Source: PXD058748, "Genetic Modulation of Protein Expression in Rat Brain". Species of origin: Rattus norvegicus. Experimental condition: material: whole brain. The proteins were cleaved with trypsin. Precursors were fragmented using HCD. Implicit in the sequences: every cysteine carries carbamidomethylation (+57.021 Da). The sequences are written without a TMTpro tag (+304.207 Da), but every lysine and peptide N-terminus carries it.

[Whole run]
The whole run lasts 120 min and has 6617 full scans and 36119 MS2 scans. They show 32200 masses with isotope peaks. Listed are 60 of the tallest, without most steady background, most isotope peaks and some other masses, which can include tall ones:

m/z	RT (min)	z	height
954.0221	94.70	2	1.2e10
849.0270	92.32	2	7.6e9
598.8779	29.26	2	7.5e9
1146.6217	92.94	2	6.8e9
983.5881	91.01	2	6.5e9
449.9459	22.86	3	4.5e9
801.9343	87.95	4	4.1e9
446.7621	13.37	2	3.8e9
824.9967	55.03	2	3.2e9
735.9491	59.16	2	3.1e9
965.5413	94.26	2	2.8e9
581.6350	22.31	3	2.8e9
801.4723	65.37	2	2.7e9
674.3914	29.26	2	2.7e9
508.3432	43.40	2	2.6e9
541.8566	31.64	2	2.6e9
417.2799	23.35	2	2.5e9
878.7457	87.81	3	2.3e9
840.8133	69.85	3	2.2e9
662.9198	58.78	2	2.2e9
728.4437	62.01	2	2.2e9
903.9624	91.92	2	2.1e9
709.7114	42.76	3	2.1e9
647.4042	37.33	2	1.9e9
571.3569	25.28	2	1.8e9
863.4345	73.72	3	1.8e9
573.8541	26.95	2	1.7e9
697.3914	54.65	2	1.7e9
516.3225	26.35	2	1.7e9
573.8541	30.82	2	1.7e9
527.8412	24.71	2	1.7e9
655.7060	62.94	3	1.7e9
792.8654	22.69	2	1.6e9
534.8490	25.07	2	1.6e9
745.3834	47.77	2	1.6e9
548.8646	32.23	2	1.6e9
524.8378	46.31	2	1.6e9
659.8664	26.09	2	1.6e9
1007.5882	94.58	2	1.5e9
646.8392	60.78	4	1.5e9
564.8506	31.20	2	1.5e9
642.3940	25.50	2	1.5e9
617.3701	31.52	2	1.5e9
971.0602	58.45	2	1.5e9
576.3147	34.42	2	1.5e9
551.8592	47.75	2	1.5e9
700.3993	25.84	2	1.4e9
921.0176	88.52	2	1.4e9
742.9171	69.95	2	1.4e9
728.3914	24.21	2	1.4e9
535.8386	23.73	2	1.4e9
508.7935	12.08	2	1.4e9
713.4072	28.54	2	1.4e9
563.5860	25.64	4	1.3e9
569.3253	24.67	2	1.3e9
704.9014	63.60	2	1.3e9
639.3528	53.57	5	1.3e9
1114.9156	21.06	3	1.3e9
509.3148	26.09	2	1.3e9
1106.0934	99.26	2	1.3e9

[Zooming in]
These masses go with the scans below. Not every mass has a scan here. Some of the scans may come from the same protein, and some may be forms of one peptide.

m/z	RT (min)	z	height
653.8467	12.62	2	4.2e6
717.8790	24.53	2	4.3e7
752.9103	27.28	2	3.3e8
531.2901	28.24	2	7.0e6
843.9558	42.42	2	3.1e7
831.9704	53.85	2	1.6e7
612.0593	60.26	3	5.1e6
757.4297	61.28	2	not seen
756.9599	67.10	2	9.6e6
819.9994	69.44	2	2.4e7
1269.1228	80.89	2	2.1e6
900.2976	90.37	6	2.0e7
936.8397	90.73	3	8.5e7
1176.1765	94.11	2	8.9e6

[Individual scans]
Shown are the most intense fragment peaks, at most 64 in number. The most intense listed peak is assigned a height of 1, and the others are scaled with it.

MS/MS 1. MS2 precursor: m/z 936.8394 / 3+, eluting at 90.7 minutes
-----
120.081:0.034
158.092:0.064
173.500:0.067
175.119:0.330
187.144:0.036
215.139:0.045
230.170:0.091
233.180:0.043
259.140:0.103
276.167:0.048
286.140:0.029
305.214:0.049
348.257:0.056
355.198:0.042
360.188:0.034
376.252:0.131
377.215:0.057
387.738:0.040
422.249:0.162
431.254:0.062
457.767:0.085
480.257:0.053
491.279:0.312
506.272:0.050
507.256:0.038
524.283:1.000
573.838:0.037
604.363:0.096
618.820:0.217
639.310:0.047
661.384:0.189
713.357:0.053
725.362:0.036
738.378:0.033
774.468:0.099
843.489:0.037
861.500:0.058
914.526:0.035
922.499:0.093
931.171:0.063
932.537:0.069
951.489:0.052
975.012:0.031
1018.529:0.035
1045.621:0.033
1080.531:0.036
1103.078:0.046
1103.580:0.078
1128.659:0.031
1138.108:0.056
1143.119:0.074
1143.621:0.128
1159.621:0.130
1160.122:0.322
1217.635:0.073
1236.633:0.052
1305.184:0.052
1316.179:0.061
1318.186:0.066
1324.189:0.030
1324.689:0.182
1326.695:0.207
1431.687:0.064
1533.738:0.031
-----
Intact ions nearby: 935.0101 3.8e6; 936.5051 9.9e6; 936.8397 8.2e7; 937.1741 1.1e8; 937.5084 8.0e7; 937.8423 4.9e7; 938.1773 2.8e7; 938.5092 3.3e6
Matched peaks: 120.08 (immonium F), 158.09 (y1-17), 175.12 (y1), 187.14 (internal LT-28), 215.14 (internal LT), 259.14 (y2-17), 276.17 (y2), 286.14 (internal DIG), 305.21 (whole tag), 348.26 (a1), 360.19 (y3-17), 376.25 (b1), 377.22 (y3), 491.28 (b2), 506.27 (y4-18), 507.26 (y4-17), 524.28 (y4), 604.36 (b3), 618.82 (y10^2), 639.31 (y5), 661.38 (b4), 738.38 (y6), 774.47 (b5), 843.49 (b6-18), 861.50 (b6), 914.53 (b7-18), 931.17 (parent-17^3), 932.54 (b7), 951.49 (y8), 1045.62 (b8), 1080.53 (y9), 1103.08 (y20^2), 1103.58 (y20^2 isotope), 1128.66 (b9-18), 1143.12 (b19^2), 1143.62 (b19^2 isotope), 1159.62 (y21^2), 1160.12 (y21^2 isotope), 1236.63 (y10), 1431.69 (y12-17)
Likeliest peptide: ADIGISALTITPDRENVVDFTTR (prob. 99%)

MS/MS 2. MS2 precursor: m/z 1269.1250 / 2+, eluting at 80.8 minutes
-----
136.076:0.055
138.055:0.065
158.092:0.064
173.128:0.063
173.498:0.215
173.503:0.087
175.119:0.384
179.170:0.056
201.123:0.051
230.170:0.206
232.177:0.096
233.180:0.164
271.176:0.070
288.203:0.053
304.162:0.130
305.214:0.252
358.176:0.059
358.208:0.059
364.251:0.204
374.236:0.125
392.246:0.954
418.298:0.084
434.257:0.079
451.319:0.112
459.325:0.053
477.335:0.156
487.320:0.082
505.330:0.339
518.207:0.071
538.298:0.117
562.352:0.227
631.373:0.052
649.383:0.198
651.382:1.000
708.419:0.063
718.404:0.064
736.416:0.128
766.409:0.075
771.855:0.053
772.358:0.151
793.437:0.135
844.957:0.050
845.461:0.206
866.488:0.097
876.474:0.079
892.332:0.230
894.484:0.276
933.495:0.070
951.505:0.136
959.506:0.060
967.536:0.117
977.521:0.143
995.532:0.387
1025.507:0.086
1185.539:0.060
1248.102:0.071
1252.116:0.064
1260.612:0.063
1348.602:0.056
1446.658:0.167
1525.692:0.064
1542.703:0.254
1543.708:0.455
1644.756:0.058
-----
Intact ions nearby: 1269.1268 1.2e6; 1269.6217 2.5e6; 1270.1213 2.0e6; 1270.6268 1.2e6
Matched peaks: 136.08 (immonium Y), 158.09 (y1-17), 173.13 (internal SL-28), 175.12 (y1), 201.12 (internal SL), 271.18 (y2-17), 288.20 (y2), 305.21 (whole tag), 358.18 (internal PPY), 358.21 (y3-17), 364.25 (a1), 392.25 (b1), 477.34 (a2), 487.32 (b2-18), 505.33 (b2), 518.21 (internal PPYC), 538.30 (y4), 562.35 (b3), 631.37 (b4-18), 649.38 (b4), 651.38 (y5), 708.42 (a5), 718.40 (b5-18), 736.42 (b5), 766.41 (y6), 771.86 (y12^2), 793.44 (b6), 866.49 (a7), 876.47 (b7-18), 894.48 (b7), 967.54 (a8), 977.52 (b8-18), 995.53 (b8), 1025.51 (y8), 1185.54 (y9), 1260.61 (parent-17^2), 1348.60 (y10), 1525.69 (y12-17), 1542.70 (y12), 1543.71 (y12 isotope)
Likeliest peptide: SIGSSGTTPPYCCVDLYSLR (prob. 99%)

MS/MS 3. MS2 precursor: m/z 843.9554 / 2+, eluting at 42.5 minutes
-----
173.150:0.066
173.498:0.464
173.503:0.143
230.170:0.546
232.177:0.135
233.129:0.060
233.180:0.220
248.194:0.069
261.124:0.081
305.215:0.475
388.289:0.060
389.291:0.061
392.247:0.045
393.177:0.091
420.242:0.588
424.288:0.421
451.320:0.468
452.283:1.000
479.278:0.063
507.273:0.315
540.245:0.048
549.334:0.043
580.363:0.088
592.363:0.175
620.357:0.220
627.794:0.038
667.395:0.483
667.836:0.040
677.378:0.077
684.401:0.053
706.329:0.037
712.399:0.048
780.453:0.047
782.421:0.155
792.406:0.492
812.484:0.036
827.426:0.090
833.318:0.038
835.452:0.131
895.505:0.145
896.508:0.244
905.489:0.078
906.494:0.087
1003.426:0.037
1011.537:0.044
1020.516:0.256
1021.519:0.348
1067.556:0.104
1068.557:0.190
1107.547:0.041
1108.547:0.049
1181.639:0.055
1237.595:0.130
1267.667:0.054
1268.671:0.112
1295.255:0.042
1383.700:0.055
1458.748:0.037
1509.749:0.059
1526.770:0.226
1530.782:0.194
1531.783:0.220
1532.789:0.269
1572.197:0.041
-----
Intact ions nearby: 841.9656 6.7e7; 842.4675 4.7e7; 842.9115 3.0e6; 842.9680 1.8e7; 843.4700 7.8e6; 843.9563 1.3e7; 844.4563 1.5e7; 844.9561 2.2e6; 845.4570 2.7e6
Matched peaks: 305.22 (whole tag), 392.25 (a1), 420.24 (b1), 451.32 (y1), 479.28 (a2), 507.27 (b2), 580.36 (y2), 592.36 (a3), 620.36 (b3), 667.40 (y3), 677.38 (b4), 782.42 (y4), 792.41 (b5), 895.51 (y5), 905.49 (b6), 906.49 (b6 isotope), 1020.52 (b7), 1067.56 (y7), 1107.55 (b8), 1108.55 (b8 isotope), 1267.67 (y9)
Likeliest peptide: DSIGDIDSEK (prob. 99%)

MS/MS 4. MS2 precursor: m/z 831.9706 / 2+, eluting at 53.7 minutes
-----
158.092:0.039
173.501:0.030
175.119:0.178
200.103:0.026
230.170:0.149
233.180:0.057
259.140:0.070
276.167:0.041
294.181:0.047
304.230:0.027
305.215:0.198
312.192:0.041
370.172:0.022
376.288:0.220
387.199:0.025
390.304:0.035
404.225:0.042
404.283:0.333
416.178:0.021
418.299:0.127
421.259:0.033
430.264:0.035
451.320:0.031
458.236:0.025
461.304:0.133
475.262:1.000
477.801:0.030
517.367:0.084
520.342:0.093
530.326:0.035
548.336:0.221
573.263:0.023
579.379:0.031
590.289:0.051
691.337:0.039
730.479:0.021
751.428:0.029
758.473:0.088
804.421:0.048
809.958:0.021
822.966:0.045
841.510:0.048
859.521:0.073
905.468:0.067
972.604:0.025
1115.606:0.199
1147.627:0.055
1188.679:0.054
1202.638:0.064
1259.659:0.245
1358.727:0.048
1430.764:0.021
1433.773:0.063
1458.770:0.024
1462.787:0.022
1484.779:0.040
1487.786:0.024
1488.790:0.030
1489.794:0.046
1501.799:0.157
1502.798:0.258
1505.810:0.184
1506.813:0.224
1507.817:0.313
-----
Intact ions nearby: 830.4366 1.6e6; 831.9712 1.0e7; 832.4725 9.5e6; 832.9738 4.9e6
Matched peaks: 158.09 (y1-17), 175.12 (y1), 200.10 (internal AQ), 259.14 (y2-17), 276.17 (y2), 294.18 (internal PLT-18), 305.22 (whole tag), 312.19 (internal PLT), 376.29 (a1), 387.20 (y3-17), 404.23 (y3), 404.28 (b1), 416.18 (internal TDAQ), 458.24 (y4-17), 461.30 (b2), 475.26 (y4), 520.34 (a3), 530.33 (b3-18), 548.34 (b3), 573.26 (y5-17), 590.29 (y5), 691.34 (y6), 730.48 (a5), 758.47 (b5), 804.42 (y7), 822.97 (parent-18^2), 841.51 (b6-18), 859.52 (b6), 905.47 (y8), 972.60 (b7), 1115.61 (y10), 1188.68 (b9), 1202.64 (y11), 1259.66 (y12)
Likeliest peptide: VGSPLTLTDAQTR (prob. 99%)

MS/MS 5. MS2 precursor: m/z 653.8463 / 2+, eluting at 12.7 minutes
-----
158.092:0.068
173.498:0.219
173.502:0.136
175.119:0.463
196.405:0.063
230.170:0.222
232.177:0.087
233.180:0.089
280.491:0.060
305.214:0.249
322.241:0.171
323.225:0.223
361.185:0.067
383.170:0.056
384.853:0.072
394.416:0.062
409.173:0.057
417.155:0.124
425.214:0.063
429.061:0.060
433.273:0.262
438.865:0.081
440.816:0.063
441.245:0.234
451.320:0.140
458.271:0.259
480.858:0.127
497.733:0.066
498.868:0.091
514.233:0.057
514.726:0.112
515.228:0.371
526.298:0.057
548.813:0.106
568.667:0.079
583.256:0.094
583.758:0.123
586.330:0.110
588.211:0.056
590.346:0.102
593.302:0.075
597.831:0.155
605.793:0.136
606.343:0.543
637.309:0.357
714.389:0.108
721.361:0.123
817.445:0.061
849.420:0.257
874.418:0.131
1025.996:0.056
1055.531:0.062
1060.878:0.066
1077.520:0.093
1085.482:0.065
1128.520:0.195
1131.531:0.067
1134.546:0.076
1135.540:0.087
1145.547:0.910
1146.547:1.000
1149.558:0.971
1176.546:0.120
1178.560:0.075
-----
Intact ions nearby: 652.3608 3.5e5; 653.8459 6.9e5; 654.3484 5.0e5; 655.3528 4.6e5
Matched peaks: 158.09 (y1-17), 175.12 (y1), 305.21 (whole tag), 433.27 (b1), 441.25 (y4-17), 458.27 (y4), 586.33 (y5), 593.30 (b2), 714.39 (y6), 721.36 (b3), 849.42 (b4), 874.42 (y7)
Likeliest peptide: QCQQPSVR (prob. 98%)

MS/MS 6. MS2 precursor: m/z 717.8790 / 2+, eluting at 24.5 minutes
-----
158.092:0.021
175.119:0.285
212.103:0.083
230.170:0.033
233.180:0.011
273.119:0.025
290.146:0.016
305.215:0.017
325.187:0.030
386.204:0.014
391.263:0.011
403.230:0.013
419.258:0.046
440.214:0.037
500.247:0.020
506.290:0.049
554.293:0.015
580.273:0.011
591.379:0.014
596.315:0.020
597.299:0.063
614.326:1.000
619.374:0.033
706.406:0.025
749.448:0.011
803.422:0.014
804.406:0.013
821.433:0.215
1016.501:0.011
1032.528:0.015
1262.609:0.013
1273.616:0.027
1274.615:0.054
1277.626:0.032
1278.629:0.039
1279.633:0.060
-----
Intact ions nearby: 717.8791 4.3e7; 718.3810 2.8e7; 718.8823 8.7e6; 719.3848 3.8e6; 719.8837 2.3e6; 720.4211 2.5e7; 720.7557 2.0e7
Matched peaks: 158.09 (y1-17), 175.12 (y1), 212.10 (internal PN), 273.12 (y2-17), 290.15 (y2), 305.22 (whole tag), 325.19 (internal PNI), 386.20 (y3-17), 391.26 (a1), 403.23 (y3), 419.26 (b1), 440.21 (internal DPNI), 500.25 (y4-17), 506.29 (b2), 591.38 (a3), 596.32 (y5-18), 597.30 (y5-17), 614.33 (y5), 619.37 (b3), 706.41 (b4), 803.42 (b5-18), 804.41 (b5-17), 821.43 (b5), 1016.50 (y9), 1032.53 (b7)
Likeliest peptide: NSLSDPNIDR (prob. 99%)

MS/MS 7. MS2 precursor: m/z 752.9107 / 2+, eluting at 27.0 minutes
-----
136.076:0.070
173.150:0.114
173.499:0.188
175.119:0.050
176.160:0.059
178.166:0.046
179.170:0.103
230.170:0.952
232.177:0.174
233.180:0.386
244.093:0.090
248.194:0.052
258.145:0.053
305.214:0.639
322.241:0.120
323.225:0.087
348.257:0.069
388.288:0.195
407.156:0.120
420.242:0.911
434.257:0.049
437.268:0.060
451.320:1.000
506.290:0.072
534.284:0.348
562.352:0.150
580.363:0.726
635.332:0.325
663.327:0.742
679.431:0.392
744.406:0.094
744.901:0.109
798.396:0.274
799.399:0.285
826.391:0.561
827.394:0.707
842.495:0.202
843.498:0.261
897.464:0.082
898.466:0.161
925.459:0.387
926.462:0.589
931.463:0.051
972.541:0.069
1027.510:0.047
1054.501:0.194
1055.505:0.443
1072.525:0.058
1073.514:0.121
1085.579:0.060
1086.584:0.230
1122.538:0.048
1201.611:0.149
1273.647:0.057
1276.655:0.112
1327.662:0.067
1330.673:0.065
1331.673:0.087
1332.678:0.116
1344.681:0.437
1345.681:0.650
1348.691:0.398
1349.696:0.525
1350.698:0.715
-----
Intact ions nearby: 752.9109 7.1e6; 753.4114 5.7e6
Matched peaks: 136.08 (immonium Y), 305.21 (whole tag), 407.16 (internal NEY), 420.24 (b1), 451.32 (y1), 506.29 (a2), 534.28 (b2), 562.35 (y2-18), 580.36 (y2), 635.33 (a3), 663.33 (b3), 679.43 (y3), 798.40 (a4), 826.39 (b4), 842.50 (y4), 897.46 (a5), 925.46 (b5), 1054.50 (b6), 1085.58 (y6)
Likeliest peptide: DNEYVEK (prob. 99%)

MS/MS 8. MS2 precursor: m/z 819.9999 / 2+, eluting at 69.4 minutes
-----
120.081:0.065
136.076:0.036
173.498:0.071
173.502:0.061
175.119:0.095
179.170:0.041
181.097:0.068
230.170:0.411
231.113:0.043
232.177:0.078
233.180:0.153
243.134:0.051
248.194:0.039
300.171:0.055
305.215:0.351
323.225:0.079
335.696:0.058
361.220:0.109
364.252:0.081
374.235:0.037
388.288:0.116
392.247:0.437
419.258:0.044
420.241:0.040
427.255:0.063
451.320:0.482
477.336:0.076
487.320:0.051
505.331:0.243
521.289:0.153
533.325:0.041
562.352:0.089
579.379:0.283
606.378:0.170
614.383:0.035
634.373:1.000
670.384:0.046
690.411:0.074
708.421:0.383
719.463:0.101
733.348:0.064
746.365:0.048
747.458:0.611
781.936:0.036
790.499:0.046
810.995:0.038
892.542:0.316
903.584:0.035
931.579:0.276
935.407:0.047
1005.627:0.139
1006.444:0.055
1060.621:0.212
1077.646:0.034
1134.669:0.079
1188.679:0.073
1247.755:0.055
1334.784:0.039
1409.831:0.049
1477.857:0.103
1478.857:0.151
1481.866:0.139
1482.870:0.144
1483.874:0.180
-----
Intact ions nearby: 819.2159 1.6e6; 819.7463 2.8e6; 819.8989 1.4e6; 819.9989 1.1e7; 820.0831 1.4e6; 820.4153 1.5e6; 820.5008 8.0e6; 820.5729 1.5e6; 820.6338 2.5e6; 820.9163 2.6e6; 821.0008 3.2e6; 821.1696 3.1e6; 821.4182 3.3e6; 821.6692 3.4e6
Matched peaks: 243.13 (internal LE), 305.22 (whole tag), 364.25 (a1), 392.25 (b1), 427.26 (internal LEIA), 451.32 (y1), 477.34 (a2), 487.32 (b2-18), 505.33 (b2), 562.35 (y2-17), 579.38 (y2), 606.38 (a3), 634.37 (b3), 690.41 (y3-18), 708.42 (y3), 719.46 (a4), 747.46 (b4), 811.00 (parent-18^2), 892.54 (y5), 903.58 (a6), 931.58 (b6), 1005.63 (y6), 1060.62 (b7), 1134.67 (y7), 1188.68 (b8), 1247.76 (y8)
Likeliest peptide: SLEIAIEQK (prob. 99%)

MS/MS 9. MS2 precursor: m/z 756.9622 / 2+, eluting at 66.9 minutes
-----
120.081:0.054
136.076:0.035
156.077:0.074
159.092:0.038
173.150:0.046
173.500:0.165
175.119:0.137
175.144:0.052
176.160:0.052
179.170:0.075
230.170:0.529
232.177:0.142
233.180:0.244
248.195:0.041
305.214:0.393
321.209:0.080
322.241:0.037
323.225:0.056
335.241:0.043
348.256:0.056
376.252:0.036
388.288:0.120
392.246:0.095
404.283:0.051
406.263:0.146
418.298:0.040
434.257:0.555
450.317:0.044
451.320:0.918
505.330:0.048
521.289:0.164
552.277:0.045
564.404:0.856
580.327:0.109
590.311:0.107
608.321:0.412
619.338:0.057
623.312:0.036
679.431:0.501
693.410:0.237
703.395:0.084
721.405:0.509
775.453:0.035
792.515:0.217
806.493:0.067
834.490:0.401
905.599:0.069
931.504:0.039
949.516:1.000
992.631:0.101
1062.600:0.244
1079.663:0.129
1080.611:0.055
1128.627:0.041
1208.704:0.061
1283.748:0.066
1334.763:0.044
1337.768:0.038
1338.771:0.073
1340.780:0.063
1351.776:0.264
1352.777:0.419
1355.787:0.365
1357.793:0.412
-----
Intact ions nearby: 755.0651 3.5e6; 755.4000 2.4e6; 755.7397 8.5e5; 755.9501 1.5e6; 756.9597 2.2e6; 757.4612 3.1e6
Matched peaks: 305.21 (whole tag), 406.26 (a1), 434.26 (b1), 451.32 (y1), 521.29 (b2), 564.40 (y2), 580.33 (a3), 590.31 (b3-18), 608.32 (b3), 679.43 (y3), 693.41 (a4), 703.40 (b4-18), 721.41 (b4), 792.52 (y4), 806.49 (a5), 834.49 (b5), 905.60 (y5), 931.50 (b6-18), 949.52 (b6), 992.63 (y6), 1062.60 (b7), 1079.66 (y7)
Likeliest peptide: ESSLIDLK (prob. 99%)

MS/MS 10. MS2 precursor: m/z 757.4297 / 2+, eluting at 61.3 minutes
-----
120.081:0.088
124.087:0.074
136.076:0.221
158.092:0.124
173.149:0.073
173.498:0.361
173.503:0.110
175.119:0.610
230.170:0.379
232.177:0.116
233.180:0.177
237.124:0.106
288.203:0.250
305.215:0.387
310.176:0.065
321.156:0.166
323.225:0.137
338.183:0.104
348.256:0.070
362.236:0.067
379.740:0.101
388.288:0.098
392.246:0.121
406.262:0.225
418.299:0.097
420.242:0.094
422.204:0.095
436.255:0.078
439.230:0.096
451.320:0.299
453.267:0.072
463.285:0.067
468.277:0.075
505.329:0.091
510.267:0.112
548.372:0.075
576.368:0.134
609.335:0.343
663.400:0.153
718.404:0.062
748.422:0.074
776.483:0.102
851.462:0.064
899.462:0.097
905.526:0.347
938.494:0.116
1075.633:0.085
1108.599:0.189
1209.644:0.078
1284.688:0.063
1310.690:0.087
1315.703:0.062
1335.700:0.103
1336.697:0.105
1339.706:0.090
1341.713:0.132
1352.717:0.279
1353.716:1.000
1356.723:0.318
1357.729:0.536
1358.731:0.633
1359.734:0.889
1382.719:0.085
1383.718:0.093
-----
Matched peaks: 136.08 (immonium Y), 158.09 (y1-17), 175.12 (y1), 305.22 (whole tag), 321.16 (y2-17), 338.18 (y2), 406.26 (b1), 422.20 (y3-17), 439.23 (y3), 463.29 (b2), 510.27 (y4), 548.37 (a3), 576.37 (b3), 609.34 (y5), 663.40 (b4), 748.42 (parent-18^2), 776.48 (b5), 851.46 (y7), 905.53 (b6), 938.49 (y8), 1075.63 (b8), 1108.60 (y10)
Likeliest peptide: TGLSLEVATYR (prob. 99%)

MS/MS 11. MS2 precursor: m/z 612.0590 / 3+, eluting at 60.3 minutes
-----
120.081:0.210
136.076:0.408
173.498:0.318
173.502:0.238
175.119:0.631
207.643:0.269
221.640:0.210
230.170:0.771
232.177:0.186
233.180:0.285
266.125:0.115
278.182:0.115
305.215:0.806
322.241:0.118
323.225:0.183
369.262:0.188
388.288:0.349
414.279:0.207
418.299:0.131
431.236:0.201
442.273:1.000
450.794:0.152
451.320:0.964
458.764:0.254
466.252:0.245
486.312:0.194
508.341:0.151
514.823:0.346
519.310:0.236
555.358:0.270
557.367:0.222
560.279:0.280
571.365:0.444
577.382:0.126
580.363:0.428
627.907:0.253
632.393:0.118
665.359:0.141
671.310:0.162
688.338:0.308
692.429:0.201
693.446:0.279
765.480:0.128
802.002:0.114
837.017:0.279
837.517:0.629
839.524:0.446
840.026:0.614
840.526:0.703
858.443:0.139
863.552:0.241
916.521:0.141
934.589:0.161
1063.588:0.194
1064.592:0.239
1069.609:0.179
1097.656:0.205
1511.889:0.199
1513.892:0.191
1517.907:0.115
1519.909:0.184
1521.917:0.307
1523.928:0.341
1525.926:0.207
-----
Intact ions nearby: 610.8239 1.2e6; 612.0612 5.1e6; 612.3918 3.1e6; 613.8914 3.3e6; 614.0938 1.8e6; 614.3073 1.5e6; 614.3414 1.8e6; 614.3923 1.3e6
Matched peaks: 136.08 (immonium Y), 305.22 (whole tag), 369.26 (b1^2), 450.79 (b2^2), 451.32 (y1), 486.31 (b3^2), 514.82 (b4^2), 571.37 (b5^2), 580.36 (y2), 627.91 (b6^2), 692.43 (b7^2), 693.45 (y3), 863.55 (y5), 934.59 (y6), 1097.66 (y7)
Likeliest peptide: KYAGLLEK (prob. 99%)

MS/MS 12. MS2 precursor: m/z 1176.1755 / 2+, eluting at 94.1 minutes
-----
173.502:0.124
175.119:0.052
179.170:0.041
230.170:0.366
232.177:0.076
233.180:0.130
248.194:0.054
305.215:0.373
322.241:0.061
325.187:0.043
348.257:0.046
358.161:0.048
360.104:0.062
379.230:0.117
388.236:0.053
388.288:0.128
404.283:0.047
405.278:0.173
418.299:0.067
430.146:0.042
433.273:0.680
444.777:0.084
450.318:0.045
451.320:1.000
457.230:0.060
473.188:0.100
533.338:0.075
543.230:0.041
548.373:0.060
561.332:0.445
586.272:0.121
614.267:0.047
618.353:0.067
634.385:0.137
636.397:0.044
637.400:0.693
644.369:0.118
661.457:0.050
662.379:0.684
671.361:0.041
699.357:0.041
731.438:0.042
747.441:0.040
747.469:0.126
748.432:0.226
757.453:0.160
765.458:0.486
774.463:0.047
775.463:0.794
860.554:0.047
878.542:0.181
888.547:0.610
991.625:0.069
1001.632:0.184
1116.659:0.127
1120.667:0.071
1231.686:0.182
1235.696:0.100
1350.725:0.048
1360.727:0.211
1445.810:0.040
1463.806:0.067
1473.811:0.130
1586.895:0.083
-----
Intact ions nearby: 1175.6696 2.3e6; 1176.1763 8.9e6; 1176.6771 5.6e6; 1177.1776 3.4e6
Matched peaks: 305.22 (whole tag), 358.16 (internal DEL), 360.10 (internal DDE), 405.28 (a1), 433.27 (b1), 451.32 (y1), 457.23 (internal ILDD), 473.19 (internal LDDE), 533.34 (a2), 561.33 (b2), 618.35 (y7^2), 634.39 (a3), 637.40 (y2), 644.37 (b3-18), 662.38 (b3), 747.47 (a4), 748.43 (y3-17), 757.45 (b4-18), 765.46 (y3), 775.46 (b4), 860.55 (a5), 878.54 (y4), 888.55 (b5), 991.63 (y5), 1001.63 (b6), 1116.66 (b7), 1120.67 (y6), 1231.69 (b8), 1235.70 (y7), 1350.73 (y8), 1360.73 (b9), 1445.81 (a10), 1463.81 (y9), 1473.81 (b10), 1586.90 (b11)
Likeliest peptide: QQTIILDDELIQWK (prob. 99%)

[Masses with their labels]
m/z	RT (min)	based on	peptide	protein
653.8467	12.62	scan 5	QCQQPSVR	Bcas3
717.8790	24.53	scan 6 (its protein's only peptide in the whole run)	NSLSDPNIDR	Arhgap35 (rests on one peptide)
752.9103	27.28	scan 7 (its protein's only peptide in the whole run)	DNEYVEK	Prune1 (rests on one peptide)
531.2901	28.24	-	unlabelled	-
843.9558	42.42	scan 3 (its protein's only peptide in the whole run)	DSIGDIDSEK	Ddhd2 (rests on one peptide)
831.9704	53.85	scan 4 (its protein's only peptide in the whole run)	VGSPLTLTDAQTR	Pkp4 (rests on one peptide)
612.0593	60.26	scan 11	KYAGLLEK	Pafah1b1
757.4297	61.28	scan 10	TGLSLEVATYR	Synm
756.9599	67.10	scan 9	ESSLIDLK	Erc2
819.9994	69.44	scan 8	SLEIAIEQK	Erc2
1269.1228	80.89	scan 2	SIGSSGTTPPYCCVDLYSLR	Bcas3
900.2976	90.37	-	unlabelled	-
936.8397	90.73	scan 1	ADIGISALTITPDRENVVDFTTR	Grid2
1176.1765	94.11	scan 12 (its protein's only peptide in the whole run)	QQTIILDDELIQWK	Stat5a (or a close relative) (rests on one peptide)

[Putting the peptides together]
- Scans 2 and 5: 2 peptides of BCAS3 microtubule associated cell migration factor (Bcas3, A0A8I6GK77). These scans cover residues 154-173 and 976-983 of its 1009 residues.
- Scans 8 and 9: 2 peptides of ERC protein 2 (Erc2, Q8K3M6). These scans cover residues 640-647 and 666-674 of its 957 residues.